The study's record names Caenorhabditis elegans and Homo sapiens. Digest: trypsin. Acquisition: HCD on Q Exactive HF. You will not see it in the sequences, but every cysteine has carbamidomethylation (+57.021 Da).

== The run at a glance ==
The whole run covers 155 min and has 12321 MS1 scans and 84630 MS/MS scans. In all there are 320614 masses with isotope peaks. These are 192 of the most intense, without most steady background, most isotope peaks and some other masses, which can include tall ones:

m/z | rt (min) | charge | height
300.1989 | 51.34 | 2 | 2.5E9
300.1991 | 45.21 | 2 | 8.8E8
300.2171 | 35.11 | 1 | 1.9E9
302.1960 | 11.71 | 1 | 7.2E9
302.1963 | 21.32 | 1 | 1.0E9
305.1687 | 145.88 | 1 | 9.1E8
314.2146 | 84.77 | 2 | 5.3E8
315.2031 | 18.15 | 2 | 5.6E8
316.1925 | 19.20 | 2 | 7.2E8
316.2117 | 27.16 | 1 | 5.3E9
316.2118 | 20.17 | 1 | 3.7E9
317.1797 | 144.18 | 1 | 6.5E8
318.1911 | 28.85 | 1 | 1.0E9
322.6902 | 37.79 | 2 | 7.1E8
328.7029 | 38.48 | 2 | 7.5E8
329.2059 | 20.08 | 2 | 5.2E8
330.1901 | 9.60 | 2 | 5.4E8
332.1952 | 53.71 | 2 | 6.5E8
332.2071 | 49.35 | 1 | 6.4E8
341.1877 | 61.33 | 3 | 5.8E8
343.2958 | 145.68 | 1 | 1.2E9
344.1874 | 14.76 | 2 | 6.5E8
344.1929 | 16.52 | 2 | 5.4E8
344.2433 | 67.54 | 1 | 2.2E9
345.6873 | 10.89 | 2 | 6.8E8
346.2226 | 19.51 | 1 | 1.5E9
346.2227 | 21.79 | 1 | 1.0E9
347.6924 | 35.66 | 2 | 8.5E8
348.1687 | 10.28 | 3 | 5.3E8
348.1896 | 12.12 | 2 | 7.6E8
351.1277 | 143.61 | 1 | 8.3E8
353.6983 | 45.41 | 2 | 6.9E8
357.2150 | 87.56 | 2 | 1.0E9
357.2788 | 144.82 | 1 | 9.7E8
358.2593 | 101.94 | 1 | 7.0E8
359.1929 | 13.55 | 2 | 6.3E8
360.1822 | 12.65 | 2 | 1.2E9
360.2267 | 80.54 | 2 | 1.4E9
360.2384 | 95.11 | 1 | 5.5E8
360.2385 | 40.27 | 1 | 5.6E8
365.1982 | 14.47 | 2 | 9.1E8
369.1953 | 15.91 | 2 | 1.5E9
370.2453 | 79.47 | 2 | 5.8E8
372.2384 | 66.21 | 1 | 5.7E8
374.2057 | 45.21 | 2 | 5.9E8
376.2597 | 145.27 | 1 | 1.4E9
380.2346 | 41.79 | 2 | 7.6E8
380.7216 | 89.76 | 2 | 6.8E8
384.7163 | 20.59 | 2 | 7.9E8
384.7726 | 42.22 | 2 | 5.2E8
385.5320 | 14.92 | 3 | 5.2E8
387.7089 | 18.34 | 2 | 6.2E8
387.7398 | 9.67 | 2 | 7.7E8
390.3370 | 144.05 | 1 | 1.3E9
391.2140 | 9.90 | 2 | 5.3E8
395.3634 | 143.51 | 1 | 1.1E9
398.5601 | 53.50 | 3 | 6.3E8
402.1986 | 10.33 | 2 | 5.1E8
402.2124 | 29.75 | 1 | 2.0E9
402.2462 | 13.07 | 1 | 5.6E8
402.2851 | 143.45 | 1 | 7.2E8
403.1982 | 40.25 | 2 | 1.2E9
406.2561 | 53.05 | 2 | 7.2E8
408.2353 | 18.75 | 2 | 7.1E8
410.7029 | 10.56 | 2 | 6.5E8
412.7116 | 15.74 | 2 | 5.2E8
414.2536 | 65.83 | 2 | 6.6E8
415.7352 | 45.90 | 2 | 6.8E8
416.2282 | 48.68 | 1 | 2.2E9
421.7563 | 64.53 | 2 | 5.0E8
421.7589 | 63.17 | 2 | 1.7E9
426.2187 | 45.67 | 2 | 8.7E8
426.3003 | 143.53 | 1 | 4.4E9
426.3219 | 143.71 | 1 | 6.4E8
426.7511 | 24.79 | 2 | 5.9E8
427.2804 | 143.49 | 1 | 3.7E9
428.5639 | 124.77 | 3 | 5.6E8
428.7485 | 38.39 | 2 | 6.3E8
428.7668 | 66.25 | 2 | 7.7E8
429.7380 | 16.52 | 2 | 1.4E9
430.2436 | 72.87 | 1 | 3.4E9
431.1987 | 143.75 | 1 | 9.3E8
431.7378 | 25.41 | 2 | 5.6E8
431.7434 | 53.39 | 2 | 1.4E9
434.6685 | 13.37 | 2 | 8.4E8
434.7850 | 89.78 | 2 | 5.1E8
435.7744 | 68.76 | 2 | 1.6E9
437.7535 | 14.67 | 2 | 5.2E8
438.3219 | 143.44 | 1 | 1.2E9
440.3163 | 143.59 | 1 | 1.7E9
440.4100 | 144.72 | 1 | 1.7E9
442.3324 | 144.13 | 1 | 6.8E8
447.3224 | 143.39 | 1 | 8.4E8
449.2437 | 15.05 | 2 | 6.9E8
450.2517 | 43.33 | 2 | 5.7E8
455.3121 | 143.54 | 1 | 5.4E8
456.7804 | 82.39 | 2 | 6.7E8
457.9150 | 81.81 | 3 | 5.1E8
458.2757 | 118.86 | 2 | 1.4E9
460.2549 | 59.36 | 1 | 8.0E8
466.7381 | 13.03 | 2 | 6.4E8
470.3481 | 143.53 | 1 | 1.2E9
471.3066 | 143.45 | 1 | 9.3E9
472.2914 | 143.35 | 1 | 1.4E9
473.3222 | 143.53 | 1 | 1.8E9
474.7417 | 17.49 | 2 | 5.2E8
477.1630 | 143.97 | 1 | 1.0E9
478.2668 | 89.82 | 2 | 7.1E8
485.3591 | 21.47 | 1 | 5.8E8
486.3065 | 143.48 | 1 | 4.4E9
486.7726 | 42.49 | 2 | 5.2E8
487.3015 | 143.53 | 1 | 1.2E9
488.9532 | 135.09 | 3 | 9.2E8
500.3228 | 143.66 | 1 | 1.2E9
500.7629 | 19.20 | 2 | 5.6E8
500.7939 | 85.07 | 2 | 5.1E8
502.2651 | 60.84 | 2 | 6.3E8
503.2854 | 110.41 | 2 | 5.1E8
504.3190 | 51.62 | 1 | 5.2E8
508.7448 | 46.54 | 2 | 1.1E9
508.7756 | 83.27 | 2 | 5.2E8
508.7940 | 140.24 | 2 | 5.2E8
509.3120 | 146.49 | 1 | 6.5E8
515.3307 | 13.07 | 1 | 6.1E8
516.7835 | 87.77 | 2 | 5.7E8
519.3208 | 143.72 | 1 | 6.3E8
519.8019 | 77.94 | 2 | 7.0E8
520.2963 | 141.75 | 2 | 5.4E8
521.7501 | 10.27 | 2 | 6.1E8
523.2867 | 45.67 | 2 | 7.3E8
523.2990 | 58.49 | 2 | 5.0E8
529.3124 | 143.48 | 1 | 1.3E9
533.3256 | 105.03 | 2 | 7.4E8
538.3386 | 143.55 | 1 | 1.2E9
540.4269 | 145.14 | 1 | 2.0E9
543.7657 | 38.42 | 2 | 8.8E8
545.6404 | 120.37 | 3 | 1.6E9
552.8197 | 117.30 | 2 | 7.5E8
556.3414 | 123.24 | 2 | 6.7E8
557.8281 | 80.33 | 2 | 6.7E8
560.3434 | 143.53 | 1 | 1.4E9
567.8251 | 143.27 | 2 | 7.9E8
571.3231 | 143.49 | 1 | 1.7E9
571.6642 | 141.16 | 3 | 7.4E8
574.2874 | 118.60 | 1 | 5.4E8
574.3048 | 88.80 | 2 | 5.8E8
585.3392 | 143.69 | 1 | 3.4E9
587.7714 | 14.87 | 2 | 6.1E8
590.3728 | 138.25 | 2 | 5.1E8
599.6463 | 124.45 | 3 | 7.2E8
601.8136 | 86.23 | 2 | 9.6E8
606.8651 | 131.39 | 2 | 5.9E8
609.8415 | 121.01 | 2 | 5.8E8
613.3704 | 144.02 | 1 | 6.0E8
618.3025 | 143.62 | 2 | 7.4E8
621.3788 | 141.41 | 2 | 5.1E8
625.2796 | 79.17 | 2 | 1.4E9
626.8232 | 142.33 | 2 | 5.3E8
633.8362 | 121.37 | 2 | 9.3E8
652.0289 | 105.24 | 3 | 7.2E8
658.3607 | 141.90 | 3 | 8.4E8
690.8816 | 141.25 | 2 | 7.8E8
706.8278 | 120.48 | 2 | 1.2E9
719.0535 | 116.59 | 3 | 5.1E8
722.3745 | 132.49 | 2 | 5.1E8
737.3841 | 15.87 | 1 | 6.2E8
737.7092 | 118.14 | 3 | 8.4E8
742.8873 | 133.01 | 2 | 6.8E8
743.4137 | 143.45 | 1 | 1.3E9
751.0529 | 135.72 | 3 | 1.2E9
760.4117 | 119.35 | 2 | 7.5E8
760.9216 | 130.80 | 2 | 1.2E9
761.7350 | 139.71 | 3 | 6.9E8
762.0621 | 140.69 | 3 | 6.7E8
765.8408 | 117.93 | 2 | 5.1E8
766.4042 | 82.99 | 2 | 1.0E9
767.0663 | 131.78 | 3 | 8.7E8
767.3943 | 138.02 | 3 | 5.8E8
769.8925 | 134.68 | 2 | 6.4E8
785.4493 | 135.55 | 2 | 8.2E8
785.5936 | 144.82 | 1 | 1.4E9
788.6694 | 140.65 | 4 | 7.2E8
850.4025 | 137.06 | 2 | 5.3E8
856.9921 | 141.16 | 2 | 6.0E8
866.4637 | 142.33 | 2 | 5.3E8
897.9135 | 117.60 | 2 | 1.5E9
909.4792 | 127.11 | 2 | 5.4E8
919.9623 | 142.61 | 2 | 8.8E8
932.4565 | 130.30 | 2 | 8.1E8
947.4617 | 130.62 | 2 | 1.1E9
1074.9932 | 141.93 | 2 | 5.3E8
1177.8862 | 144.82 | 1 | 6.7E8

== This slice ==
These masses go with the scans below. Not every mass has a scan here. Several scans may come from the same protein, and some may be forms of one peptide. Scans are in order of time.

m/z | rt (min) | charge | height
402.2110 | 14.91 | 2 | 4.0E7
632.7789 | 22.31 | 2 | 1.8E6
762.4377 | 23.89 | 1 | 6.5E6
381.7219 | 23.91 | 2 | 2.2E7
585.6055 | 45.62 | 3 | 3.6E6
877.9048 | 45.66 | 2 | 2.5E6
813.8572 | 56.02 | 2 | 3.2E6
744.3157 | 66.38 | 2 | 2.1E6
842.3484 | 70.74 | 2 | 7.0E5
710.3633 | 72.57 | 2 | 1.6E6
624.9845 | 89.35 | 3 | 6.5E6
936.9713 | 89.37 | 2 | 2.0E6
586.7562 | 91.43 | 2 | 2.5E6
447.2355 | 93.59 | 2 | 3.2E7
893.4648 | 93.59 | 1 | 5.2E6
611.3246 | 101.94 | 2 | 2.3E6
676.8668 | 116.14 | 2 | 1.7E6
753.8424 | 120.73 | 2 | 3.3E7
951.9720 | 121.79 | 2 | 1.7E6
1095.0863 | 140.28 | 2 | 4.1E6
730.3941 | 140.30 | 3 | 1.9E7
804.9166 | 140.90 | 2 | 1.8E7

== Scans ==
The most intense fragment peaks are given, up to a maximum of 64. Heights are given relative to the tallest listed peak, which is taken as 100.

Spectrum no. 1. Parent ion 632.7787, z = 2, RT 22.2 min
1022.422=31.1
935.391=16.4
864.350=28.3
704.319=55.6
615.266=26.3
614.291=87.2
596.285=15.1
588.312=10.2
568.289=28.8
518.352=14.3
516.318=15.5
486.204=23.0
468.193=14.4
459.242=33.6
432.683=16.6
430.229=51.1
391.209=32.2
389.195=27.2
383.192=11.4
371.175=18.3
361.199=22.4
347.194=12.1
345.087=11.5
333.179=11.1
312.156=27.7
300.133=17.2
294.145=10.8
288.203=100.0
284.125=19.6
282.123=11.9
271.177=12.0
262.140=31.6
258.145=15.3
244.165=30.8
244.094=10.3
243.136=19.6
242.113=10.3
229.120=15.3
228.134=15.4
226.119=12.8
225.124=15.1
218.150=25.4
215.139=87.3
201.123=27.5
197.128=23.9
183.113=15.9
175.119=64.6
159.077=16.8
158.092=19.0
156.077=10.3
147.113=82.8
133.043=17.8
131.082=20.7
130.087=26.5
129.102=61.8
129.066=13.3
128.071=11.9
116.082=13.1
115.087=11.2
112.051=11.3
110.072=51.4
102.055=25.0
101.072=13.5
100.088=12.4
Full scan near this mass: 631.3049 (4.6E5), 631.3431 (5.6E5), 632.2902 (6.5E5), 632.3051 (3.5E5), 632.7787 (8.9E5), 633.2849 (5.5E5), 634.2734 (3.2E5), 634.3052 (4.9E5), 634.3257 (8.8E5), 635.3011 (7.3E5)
What each peak is: 147.113 y1, 218.150 y2, 347.194 y3, 704.319 y7, 864.350 y8, 432.683 y8 2+, 935.391 y9, 468.193 y9 2+, 1022.422 y10, 243.136 b2, 129.102 y1-H2O, 130.087 y1-NH3, 201.123 y2-NH3, 225.124 b2-H2O, 312.156 b3-H2O, 383.192 b4-H2O, 102.055 a1, 215.139 a2, 133.043 imm. C(cam)
Match: ELSACGGNEEAK
Posterior probability: 99%
Source protein: Cullin-associated NEDD8-dissociated protein 1 (cand-1, G5ED41)

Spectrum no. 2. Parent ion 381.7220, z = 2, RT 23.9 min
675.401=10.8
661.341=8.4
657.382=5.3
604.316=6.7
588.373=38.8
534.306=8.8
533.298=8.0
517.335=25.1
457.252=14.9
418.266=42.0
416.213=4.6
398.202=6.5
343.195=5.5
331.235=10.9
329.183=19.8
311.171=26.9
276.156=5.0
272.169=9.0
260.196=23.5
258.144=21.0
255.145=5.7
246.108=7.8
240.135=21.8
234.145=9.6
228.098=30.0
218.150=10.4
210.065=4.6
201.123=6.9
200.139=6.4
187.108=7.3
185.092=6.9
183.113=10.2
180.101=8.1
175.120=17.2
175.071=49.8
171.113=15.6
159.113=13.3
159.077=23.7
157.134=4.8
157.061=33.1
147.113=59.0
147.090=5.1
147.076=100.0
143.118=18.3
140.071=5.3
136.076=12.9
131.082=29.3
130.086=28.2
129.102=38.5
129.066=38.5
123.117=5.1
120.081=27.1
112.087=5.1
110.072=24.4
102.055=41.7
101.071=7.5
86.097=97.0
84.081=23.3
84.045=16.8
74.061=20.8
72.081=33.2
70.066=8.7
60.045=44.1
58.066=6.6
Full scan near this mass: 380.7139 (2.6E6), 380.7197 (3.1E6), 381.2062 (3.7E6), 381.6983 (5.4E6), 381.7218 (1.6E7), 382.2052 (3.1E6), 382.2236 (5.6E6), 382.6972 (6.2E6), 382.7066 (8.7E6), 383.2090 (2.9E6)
What each peak is: 147.113 y1, 260.196 y2, 331.235 y3, 418.266 y4, 517.335 y5, 588.373 y6, 675.401 y7, 175.071 b2, 246.108 b3, 129.102 y1-H2O, 130.086 y1-NH3, 201.123 y4-NH3 2+, 157.061 b2-H2O, 228.098 b3-H2O, 60.045 a1, 147.076 a2, 131.082 int SA-CO, 143.118 int AV-CO, 159.077 int SA, 159.113 int VS-CO, 171.113 int AV, 187.108 int VS, 240.135 int SAV-H2O, 258.144 int SAV, 329.183 int AVSA, 72.081 imm. V, 84.081 imm. K-NH3, 86.097 imm. L/I
Match: SSAVSAIK
Posterior probability: 99%
Source protein: Cullin-associated NEDD8-dissociated protein 1 (cand-1, G5ED41)

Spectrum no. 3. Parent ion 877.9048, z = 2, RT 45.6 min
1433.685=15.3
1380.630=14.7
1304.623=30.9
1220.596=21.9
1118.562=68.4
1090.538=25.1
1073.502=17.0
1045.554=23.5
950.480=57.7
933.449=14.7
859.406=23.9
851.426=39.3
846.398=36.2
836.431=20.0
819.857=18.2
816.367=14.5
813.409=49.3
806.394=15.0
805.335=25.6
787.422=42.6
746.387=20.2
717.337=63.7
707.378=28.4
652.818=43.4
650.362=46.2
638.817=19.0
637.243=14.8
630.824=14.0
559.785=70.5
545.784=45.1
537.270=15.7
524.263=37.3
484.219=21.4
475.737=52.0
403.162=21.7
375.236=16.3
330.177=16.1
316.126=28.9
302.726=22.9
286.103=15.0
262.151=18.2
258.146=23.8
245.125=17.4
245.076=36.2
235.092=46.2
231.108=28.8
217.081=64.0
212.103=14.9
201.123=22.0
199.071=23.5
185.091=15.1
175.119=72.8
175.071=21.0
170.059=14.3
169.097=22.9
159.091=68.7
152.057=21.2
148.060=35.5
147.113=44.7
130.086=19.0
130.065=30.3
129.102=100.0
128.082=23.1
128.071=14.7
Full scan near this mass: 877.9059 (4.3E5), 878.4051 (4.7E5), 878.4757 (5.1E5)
What each peak is: 148.060 y1, 235.092 y2, 637.243 y5, 805.335 y7, 707.378 b6, 836.431 b7, 950.480 b8, 475.737 b8 2+, 524.263 b9 2+, 1118.562 b10, 559.785 b10 2+, 1304.623 b11, 652.818 b11 2+, 1433.685 b12, 717.337 b12 2+, 217.081 y2-H2O, 933.449 b8-NH3, 403.162 int WES, 484.219 int PAWE, 159.091 imm. W
Match: KIEAQHENPAWESSE
Posterior probability: 99%
Source protein: TetraSPanin family (tsp-2, Q95QY8)

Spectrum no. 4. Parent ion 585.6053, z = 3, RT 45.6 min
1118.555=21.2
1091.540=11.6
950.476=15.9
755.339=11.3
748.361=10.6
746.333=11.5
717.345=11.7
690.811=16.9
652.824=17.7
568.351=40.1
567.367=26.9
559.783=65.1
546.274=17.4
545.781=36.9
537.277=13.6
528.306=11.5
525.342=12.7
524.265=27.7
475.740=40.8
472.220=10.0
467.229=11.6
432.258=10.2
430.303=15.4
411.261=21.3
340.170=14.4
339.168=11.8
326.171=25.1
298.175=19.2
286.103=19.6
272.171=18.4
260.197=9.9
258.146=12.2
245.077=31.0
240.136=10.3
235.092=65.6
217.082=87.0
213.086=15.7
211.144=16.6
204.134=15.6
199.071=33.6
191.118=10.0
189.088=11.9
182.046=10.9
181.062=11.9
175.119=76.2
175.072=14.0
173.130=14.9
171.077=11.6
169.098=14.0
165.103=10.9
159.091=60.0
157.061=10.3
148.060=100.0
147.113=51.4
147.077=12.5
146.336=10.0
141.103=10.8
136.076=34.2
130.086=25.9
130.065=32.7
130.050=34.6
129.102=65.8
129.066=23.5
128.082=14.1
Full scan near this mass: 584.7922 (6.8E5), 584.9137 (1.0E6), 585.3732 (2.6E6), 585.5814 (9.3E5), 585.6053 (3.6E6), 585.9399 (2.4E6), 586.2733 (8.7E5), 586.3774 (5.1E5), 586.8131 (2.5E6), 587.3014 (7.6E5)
Same neutral mass as scan 3, at another charge and at about the same time. Shared peaks include scan 3's b8 2+, b9 2+, b10, b10 2+, b11 2+, b12 2+, y1 and y2.
What each peak is: 148.060 y1, 235.092 y2, 950.476 b8, 475.740 b8 2+, 524.265 b9 2+, 1118.555 b10, 559.783 b10 2+, 652.824 b11 2+, 717.345 b12 2+, 130.050 y1-H2O, 217.082 y2-H2O, 467.229 b8-NH3 2+, 159.091 imm. W
Match: KIEAQHENPAWESSE
Posterior probability: 98%
Source protein: TetraSPanin family (tsp-2, Q95QY8)

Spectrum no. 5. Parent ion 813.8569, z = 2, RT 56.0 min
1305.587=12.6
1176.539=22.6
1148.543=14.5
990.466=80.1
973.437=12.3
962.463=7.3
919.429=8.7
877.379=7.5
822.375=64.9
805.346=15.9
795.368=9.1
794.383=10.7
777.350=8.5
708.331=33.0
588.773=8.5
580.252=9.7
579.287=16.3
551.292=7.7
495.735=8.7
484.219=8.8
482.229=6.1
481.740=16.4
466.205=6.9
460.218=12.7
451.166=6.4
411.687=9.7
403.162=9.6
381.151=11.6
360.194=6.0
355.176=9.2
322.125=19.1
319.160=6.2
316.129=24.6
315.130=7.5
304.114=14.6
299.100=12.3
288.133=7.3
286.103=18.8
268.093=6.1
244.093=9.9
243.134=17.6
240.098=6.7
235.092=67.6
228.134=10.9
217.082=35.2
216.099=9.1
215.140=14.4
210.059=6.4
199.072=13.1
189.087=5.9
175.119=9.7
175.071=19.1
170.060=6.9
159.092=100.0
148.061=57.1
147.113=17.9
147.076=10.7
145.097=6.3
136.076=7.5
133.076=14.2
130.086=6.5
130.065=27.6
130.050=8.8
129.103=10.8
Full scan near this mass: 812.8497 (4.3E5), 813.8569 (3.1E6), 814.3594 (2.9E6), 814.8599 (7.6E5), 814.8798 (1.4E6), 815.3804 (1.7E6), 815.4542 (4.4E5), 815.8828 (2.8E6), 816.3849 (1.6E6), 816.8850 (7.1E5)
Against scan 4, the neutral mass is about 128.09 Da lighter. Shared peaks include scan 4's y1 and y2. Moved by the same mass, divided by the ion's charge: that scan's b8 to 822.375 (b7 here), b8 2+ to 411.687 (b7 2+ here), b9 2+ to 460.218 (b8 2+ here), b10 to 990.466 (b9 here), b10 2+ to 495.735 (b9 2+ here).
What each peak is: 148.061 y1, 235.092 y2, 322.125 y3, 451.166 y4, 243.134 b2, 579.287 b5, 708.331 b6, 822.375 b7, 411.687 b7 2+, 919.429 b8, 460.218 b8 2+, 990.466 b9, 495.735 b9 2+, 1176.539 b10, 588.773 b10 2+, 1305.587 b11, 130.050 y1-H2O, 217.082 y2-H2O, 304.114 y3-H2O, 973.437 b9-NH3, 215.140 a2, 551.292 a5, 794.383 a7, 962.463 a9, 1148.543 a10, 147.076 int SS-CO, 175.071 int SS, 216.099 int EN-CO, 244.093 int EN, 288.133 int WE-CO, 316.129 int WE, 355.176 int PAW, 381.151 int HEN, 403.162 int WES, 466.205 int EAQH, 484.219 int PAWE, 159.092 imm. W
Match: IEAQHENPAWESSE
Posterior probability: 99%
Source protein: TetraSPanin family (tsp-2, Q95QY8)

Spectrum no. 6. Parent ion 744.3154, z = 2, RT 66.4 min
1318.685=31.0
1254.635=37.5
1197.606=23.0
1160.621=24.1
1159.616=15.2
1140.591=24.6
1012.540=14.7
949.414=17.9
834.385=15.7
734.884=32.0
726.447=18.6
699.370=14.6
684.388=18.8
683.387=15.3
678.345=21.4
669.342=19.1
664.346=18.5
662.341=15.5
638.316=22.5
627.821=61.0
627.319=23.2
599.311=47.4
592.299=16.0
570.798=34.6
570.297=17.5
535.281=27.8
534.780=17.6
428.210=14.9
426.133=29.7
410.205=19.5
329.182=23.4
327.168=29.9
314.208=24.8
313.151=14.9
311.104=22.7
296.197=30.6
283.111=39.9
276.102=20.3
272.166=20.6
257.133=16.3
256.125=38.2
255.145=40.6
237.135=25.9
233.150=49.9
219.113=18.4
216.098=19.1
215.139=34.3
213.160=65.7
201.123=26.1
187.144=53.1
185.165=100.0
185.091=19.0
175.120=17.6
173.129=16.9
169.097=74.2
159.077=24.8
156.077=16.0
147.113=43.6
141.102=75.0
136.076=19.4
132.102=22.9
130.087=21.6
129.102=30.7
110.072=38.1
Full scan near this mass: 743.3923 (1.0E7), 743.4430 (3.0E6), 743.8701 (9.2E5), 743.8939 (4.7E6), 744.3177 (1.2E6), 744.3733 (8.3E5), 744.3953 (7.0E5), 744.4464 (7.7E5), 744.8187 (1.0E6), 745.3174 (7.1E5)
What each peak is: 147.113 y1, 662.341 y6, 834.385 y8, 949.414 y9, 311.104 b2, 426.133 b3, 129.102 y1-H2O, 130.087 y1-NH3, 283.111 a2, 136.076 imm. Y
Match: M[Oxidation]YDIDGN[Deamidated]GTIDEK
Posterior probability: 75%
Source protein: Neuronal calcium sensor 2 (ncs-2, P36609), if the peptide is right

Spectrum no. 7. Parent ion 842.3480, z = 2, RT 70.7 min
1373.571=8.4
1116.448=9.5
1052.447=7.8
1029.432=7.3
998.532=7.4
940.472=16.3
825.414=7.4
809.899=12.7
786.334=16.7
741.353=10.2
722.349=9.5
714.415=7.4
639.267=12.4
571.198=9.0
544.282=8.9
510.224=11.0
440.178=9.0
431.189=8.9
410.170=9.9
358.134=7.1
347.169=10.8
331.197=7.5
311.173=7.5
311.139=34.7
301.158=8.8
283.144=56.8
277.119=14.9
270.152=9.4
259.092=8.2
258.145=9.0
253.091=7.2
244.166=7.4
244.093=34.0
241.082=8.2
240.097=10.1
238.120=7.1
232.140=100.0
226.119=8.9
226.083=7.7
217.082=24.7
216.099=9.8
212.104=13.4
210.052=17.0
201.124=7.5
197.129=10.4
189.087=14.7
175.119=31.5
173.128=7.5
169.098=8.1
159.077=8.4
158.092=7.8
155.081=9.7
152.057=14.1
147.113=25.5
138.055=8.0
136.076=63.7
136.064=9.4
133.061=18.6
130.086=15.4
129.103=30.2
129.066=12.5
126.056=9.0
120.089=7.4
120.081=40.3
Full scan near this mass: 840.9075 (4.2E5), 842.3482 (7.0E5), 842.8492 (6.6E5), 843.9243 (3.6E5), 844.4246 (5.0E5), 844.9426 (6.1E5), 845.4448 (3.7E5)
What each peak is: 147.113 y1, 510.224 y4, 639.267 y5, 786.334 y6, 1029.432 y8, 1116.448 y9, 1373.571 y11, 311.139 b2, 440.178 b3, 129.103 y1-H2O, 130.086 y1-NH3, 331.197 y3-CH4SO, 1052.447 y9-CH4SO, 283.144 a2, 120.081 imm. F, 136.076 imm. Y
Match: YFEQSNEFEDM[Oxidation]TK
Posterior probability: 99%
Source protein: Kinetochore protein ndc-80 (ndc-80, Q17635)

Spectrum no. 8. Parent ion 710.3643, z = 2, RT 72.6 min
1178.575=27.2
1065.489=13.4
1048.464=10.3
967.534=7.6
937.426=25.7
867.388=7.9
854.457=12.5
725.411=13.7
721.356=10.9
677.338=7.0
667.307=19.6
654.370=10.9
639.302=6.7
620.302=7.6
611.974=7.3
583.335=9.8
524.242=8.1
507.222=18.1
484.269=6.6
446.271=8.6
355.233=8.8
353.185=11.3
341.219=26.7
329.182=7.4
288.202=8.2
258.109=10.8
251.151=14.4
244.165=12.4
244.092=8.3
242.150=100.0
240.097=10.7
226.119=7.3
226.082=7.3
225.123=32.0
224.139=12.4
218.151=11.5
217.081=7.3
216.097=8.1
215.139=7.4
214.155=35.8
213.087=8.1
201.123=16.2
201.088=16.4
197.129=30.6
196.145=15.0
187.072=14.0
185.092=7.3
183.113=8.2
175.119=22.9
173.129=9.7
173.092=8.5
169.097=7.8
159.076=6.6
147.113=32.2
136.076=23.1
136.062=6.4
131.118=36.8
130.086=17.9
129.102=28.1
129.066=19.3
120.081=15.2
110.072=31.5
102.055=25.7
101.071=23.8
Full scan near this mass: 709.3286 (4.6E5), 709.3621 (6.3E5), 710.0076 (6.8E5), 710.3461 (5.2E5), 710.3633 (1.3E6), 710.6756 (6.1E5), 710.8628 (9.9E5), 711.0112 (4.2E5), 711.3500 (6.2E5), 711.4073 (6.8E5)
What each peak is: 147.113 y1, 218.151 y2, 507.222 y4, 620.302 y5, 721.356 y6, 937.426 y8, 1065.489 y9, 1178.575 y10, 242.150 b2, 355.233 b3, 129.102 y1-H2O, 130.086 y1-NH3, 201.123 y2-NH3, 329.182 y3-H2O, 1048.464 y9-NH3, 524.242 y9-H2O 2+, 224.139 b2-H2O, 225.123 b2-NH3, 214.155 a2, 101.071 imm. Q, 102.055 imm. E
Match: IQIQSETLCEAK
Posterior probability: 99%
Source protein: Kinetochore protein ndc-80 (ndc-80, Q17635)

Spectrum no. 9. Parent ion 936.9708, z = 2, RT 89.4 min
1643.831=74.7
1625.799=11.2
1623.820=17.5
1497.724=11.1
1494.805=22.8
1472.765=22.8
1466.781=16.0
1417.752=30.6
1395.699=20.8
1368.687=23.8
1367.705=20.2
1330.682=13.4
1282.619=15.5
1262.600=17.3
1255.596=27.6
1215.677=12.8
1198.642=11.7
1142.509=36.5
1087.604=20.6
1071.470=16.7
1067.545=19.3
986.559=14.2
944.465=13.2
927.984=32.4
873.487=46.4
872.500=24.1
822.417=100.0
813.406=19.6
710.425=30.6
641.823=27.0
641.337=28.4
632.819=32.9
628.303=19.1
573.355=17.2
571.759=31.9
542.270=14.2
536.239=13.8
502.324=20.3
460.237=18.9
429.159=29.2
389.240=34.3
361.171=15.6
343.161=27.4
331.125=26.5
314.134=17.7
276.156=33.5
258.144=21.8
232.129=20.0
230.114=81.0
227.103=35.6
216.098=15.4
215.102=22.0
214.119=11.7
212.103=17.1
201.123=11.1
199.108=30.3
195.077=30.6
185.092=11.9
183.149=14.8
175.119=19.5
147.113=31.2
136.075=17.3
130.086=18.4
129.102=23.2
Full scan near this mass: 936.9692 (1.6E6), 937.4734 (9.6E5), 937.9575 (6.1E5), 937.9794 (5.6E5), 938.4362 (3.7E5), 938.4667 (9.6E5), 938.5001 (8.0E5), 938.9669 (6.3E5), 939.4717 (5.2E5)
What each peak is: 147.113 y1, 276.156 y2, 389.240 y3, 502.324 y4, 573.355 y5, 710.425 y6, 873.487 y7, 986.559 y8, 1087.604 y9, 1215.677 y10, 1643.831 y14, 822.417 y14 2+, 230.114 b2, 129.102 y1-H2O, 130.086 y1-NH3, 258.144 y2-H2O, 1198.642 y10-NH3, 813.406 y14-H2O 2+, 212.103 b2-H2O, 199.108 int PE-CO, 227.103 int PE, 314.134 int PES, 331.125 int SDQ, 429.159 int PESD, 136.075 imm. Y
Match: TQPESDQTIYHAIIEK
Posterior probability: 99%
Source protein: 30S ribosomal protein S15 (CELE_M02H5.8, A0A0K3AVS5)

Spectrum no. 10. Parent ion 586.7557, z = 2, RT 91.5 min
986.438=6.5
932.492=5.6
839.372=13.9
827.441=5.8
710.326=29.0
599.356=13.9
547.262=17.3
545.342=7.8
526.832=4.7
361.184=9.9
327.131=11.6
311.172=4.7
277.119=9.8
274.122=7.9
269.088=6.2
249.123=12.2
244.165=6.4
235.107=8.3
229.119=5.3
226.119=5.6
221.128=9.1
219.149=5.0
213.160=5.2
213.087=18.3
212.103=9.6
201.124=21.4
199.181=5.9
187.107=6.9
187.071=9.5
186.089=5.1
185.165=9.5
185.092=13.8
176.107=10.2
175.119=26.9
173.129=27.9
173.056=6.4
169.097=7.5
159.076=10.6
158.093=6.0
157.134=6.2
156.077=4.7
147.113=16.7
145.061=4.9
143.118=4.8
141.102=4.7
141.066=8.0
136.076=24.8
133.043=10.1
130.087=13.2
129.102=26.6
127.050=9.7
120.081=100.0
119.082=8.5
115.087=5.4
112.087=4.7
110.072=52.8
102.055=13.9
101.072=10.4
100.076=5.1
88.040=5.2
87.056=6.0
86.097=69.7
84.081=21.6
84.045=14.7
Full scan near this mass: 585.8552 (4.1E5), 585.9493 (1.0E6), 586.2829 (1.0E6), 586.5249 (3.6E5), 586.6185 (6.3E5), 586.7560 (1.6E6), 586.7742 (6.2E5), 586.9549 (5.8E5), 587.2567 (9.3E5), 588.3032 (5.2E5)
What each peak is: 175.119 y1, 361.184 y3, 547.262 y4, 710.326 y5, 839.372 y6, 986.438 y7, 187.071 b2, 158.093 y1-NH3, 159.076 a2, 84.045 imm. E-H2O, 88.040 imm. D, 102.055 imm. E, 112.087 imm. R-NH3, 120.081 imm. F, 136.076 imm. Y
Match: ADFEYWGER
Posterior probability: 99%
Source protein: Eukaryotic translation initiation factor 3 30 kDa subunit (eif-3.j, Q9XWP7)

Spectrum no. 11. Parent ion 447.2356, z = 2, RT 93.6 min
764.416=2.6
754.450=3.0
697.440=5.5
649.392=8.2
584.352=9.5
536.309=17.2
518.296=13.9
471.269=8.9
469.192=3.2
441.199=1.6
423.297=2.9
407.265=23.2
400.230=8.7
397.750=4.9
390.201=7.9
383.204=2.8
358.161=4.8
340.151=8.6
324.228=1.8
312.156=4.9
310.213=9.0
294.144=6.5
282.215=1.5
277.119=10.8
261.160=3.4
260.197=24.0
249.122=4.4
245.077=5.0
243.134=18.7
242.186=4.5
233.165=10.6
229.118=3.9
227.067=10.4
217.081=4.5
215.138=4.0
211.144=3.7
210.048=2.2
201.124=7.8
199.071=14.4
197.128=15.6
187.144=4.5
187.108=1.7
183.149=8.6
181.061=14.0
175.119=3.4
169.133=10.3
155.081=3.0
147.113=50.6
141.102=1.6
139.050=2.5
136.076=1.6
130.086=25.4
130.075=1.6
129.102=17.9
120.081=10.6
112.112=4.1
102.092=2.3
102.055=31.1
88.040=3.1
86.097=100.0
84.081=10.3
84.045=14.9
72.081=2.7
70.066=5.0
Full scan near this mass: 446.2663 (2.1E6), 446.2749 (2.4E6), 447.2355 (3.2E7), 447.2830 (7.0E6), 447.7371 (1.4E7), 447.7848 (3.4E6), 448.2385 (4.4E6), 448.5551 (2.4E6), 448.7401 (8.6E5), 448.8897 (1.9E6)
What each peak is: 147.113 y1, 260.197 y2, 407.265 y3, 536.309 y4, 649.392 y5, 764.416 y6, 245.077 b2, 358.161 b3, 129.102 y1-H2O, 130.086 y1-NH3, 242.186 y2-H2O, 518.296 y4-H2O, 227.067 b2-H2O, 340.151 b3-H2O, 469.192 b4-H2O, 102.055 a1, 217.081 a2, 201.124 int DL-CO, 215.138 int LE-CO, 229.118 int DL, 233.165 int FL-CO, 243.134 int LE, 249.122 int EF-CO, 261.160 int FL, 277.119 int EF, 390.201 int LEF, 84.045 imm. E-H2O, 84.081 imm. K-NH3, 86.097 imm. L/I, 88.040 imm. D, 120.081 imm. F
Match: EDLEFLK
Posterior probability: 99%
Source protein: Neuronal calcium sensor 2 (ncs-2, P36609)

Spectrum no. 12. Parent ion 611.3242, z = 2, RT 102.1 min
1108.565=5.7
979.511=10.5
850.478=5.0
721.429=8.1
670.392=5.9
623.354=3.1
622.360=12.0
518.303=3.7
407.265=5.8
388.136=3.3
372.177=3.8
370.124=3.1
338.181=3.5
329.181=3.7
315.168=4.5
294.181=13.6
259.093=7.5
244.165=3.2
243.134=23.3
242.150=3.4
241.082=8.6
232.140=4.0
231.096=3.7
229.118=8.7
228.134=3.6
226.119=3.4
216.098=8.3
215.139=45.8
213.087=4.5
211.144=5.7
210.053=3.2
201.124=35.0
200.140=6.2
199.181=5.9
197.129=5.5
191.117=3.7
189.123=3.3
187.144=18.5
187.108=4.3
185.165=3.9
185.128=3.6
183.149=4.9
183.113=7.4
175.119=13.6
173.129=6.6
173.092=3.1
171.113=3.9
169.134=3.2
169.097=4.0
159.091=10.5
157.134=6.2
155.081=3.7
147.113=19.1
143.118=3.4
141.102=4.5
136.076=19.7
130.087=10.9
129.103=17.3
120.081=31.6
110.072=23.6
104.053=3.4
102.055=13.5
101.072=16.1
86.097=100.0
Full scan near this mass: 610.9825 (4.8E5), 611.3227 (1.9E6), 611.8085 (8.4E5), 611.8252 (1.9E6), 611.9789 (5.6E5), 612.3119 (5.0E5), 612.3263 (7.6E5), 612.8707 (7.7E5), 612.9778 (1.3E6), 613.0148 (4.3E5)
What each peak is: 147.113 y1, 294.181 y2, 407.265 y3, 622.360 y5, 721.429 y6, 850.478 y7, 979.511 y8, 1108.565 y9, 243.134 b2, 372.177 b3, 129.103 y1-H2O, 130.087 y1-NH3, 518.303 y4-NH3, 215.139 a2, 169.097 int VS-H2O, 187.108 int VS, 201.124 int EV-CO, 216.098 int SQ, 229.118 int EV, 231.096 int EE-CO, 241.082 int EE-H2O, 242.150 int QI, 259.093 int EE, 315.168 int VSQ, 329.181 int SQI, 370.124 int EEE-H2O, 388.136 int EEE, 86.097 imm. L/I, 101.072 imm. Q, 102.055 imm. E, 120.081 imm. F
Match: IEEEVSQIFK
Posterior probability: 99%
Source protein: Kinetochore protein ndc-80 (ndc-80, Q17635)

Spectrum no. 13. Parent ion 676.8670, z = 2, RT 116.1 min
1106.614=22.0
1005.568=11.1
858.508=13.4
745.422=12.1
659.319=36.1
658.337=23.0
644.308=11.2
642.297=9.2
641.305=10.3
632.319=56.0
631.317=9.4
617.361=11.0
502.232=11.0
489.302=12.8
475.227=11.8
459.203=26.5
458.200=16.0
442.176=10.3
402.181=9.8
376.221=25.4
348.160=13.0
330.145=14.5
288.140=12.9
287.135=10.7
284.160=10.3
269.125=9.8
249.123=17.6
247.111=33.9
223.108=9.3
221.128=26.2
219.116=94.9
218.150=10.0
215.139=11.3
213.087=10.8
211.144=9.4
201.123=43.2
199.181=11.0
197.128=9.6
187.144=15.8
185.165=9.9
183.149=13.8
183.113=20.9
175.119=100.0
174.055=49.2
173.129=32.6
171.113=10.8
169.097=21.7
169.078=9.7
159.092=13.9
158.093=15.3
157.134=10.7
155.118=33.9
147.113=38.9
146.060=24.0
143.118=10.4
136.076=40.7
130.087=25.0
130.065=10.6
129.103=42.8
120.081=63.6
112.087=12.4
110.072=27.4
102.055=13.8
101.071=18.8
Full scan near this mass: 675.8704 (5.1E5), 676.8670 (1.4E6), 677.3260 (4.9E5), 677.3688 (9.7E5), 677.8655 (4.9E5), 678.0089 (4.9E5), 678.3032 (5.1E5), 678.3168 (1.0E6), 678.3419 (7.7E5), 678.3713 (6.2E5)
What each peak is: 147.113 y1, 218.150 y2, 376.221 y4, 489.302 y5, 617.361 y6, 745.422 y7, 858.508 y8, 1005.568 y9, 1106.614 y10, 247.111 b2, 348.160 b3, 129.103 y1-H2O, 130.087 y1-NH3, 201.123 y2-NH3, 183.113 b2-CH4SO, 284.160 b3-CH4SO, 330.145 b3-H2O, 219.116 a2, 101.071 imm. Q, 120.081 imm. F
Match: M[Oxidation]VTFLQQISAAK
Posterior probability: 99%
Source protein: Eukaryotic translation initiation factor 3 30 kDa subunit (eif-3.j, Q9XWP7)

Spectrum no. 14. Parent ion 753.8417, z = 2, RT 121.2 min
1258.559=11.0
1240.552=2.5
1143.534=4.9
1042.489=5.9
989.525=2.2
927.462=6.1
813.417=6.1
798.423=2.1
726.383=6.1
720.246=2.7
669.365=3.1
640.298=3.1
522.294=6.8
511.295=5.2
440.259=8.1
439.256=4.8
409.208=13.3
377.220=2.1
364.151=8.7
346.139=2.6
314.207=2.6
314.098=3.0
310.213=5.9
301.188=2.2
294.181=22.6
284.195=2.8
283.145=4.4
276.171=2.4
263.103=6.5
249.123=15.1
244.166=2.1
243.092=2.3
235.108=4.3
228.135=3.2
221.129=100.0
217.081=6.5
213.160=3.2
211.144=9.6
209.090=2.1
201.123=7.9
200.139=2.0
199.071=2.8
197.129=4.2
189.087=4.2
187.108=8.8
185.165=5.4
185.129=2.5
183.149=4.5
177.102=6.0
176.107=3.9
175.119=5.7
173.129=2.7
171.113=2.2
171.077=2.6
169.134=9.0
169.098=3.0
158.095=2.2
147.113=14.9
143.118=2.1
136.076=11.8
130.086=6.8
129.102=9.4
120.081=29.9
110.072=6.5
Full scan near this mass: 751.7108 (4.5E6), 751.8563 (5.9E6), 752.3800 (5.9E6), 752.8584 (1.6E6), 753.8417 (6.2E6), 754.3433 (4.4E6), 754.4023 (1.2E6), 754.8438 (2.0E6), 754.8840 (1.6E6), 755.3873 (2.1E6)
What each peak is: 147.113 y1, 294.181 y2, 409.208 y3, 522.294 y4, 669.365 y5, 726.383 y6, 813.417 y7, 927.462 y8, 1042.489 y9, 1143.534 y10, 1258.559 y11, 249.123 b2, 364.151 b3, 129.102 y1-H2O, 130.086 y1-NH3, 276.171 y2-H2O, 1240.552 y11-H2O, 346.139 b3-H2O, 221.129 a2, 189.087 int DT-CO, 199.071 int DT-H2O, 217.081 int DT, 235.108 int FD-CO, 263.103 int FD, 120.081 imm. F
Match: TFDTDNSGFIDFK
Posterior probability: 99%
Source protein: Neuronal calcium sensor 2 (ncs-2, P36609)

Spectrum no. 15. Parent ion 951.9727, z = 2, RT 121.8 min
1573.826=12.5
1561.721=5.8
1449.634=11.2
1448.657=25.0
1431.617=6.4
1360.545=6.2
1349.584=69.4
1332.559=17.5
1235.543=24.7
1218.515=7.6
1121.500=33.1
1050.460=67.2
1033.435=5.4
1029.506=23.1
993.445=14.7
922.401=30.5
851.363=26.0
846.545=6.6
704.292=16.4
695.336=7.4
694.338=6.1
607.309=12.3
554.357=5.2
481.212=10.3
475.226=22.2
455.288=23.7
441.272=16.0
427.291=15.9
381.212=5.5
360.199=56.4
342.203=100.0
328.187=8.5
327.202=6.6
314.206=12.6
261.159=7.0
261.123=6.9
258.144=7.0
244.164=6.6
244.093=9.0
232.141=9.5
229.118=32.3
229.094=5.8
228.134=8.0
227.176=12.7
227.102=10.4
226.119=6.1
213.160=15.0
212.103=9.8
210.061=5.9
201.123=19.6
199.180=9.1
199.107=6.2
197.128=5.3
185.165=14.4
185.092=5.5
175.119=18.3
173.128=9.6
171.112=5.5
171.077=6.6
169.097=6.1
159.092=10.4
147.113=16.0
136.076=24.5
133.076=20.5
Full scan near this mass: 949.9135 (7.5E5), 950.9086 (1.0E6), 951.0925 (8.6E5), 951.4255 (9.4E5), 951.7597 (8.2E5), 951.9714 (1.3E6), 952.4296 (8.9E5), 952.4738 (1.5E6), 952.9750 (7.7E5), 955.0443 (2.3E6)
What each peak is: 175.119 y1, 232.141 y2, 360.199 y3, 475.226 y4, 704.292 y6, 851.363 y7, 922.401 y8, 993.445 y9, 1050.460 y10, 1121.500 y11, 1235.543 y12, 1349.584 y13, 1448.657 y14, 1561.721 y15, 229.118 b2, 342.203 b3, 455.288 b4, 554.357 b5, 1033.435 y10-NH3, 1218.515 y12-NH3, 1332.559 y13-NH3, 1431.617 y14-NH3, 201.123 a2, 314.206 a3, 427.291 a4, 185.165 int LV-CO, 199.180 int IL-CO, 213.160 int LV, 227.176 int IL, 229.094 int NN, 244.093 int DQ, 327.202 int LVN, 441.272 int DILV
Match: LDILVNNAGAAFNDDQGR
Posterior probability: 99%
Source protein: DeHydrogenases, Short chain (cror-2, Q9N5G2)

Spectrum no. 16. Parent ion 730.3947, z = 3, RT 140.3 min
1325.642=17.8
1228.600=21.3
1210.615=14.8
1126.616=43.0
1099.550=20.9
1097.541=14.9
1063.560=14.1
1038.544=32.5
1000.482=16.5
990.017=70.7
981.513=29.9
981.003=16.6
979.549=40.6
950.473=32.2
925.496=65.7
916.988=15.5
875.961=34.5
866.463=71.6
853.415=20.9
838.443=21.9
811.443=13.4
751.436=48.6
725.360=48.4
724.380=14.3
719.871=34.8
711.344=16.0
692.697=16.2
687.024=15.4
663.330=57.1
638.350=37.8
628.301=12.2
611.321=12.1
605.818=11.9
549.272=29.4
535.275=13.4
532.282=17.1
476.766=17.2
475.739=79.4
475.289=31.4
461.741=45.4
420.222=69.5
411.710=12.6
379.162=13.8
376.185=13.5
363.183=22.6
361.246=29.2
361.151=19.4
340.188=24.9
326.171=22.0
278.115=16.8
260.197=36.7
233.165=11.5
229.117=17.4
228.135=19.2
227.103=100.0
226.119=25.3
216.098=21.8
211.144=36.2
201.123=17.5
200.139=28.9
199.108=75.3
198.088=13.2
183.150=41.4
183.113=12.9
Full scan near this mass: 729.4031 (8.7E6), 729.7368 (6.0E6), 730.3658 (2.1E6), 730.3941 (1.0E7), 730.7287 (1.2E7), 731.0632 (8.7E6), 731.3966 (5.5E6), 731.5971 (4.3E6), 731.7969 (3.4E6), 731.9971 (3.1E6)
What each peak is: 260.197 y2, 361.246 y3, 475.289 y4, 638.350 y5, 751.436 y6, 866.463 y7, 979.549 y8, 1126.616 y9, 811.443 y13 2+, 875.961 y14 2+, 925.496 y15 2+, 990.017 y16 2+, 1038.544 y17 2+, 692.697 y17 3+, 211.144 b2, 340.188 b3, 838.443 b7, 1063.560 b9, 532.282 b9 2+, 1210.615 b10, 605.818 b10 2+, 719.871 b12 2+, 916.988 y15-NH3 2+, 981.003 y16-H2O 2+, 183.150 a2, 198.088 int NT-H2O, 199.108 int PE-CO, 201.123 int EV-CO, 216.098 int NT, 226.119 int PQ, 227.103 int PE, 229.117 int EV, 278.115 int YN, 326.171 int PEV, 361.151 int YNT-H2O, 376.185 int FLD, 379.162 int YNT, 725.360 int PEVERN, 981.513 y16-H2O 2+ 13C
Match: LPEVERNPQFLDLYNTIK
Posterior probability: 99%
Source protein: Cullin-associated NEDD8-dissociated protein 1 (cand-1, G5ED41)

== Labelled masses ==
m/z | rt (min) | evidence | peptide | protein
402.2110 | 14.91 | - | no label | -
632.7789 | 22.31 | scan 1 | ELSACGGNEEAK | cand-1
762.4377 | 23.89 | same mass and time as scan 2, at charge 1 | SSAVSAIK | cand-1
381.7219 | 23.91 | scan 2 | SSAVSAIK | cand-1
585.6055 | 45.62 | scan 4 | KIEAQHENPAWESSE | tsp-2
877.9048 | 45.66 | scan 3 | KIEAQHENPAWESSE | tsp-2
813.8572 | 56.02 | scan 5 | IEAQHENPAWESSE | tsp-2
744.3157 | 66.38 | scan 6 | M[Oxidation]YDIDGN[Deamidated]GTIDEK (uncertain) | ncs-2, if the peptide is right
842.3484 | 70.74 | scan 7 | YFEQSNEFEDM[Oxidation]TK | ndc-80
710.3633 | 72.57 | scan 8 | IQIQSETLCEAK | ndc-80
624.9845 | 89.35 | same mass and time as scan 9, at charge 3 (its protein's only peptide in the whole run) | TQPESDQTIYHAIIEK | 30S ribosomal protein S15 (A0A0K3AVS5) (rests on one peptide)
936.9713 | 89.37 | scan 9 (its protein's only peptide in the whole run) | TQPESDQTIYHAIIEK | 30S ribosomal protein S15 (A0A0K3AVS5) (rests on one peptide)
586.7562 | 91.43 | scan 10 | ADFEYWGER | eif-3.j
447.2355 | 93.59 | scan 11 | EDLEFLK | ncs-2
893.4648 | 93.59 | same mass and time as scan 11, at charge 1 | EDLEFLK | ncs-2
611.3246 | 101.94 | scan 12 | IEEEVSQIFK | ndc-80
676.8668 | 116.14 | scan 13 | M[Oxidation]VTFLQQISAAK | eif-3.j
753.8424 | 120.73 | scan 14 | TFDTDNSGFIDFK | ncs-2
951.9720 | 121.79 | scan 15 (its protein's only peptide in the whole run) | LDILVNNAGAAFNDDQGR | cror-2 (rests on one peptide)
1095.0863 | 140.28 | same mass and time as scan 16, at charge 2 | LPEVERNPQFLDLYNTIK | cand-1
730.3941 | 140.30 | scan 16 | LPEVERNPQFLDLYNTIK | cand-1
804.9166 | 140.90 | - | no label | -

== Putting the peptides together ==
- Scans 1, 2 and 16: 3 peptides of Cullin-associated NEDD8-dissociated protein 1 (cand-1, G5ED41). These scans cover residues 582-593, 1023-1030 and 1228-1245 of its 1274 residues.
- Scans 3, 4 and 5: 2 peptides of TetraSPanin family (tsp-2, Q95QY8). These scans cover residues 220-234 of its 234 residues.
- Scans 7, 8 and 12: 3 peptides of Kinetochore protein ndc-80 (ndc-80, Q17635). These scans cover residues 126-135, 237-249 and 469-480 of its 590 residues.
- Scans 10 and 13: 2 peptides of Eukaryotic translation initiation factor 3 30 kDa subunit (eif-3.j, Q9XWP7). These scans cover residues 104-112 and 149-160 of its 212 residues.
- Scans 11 and 14: 2 peptides of Neuronal calcium sensor 2 (ncs-2, P36609). These scans cover residues 13-19 and 73-85 of its 190 residues. Scan 6 may belong here too.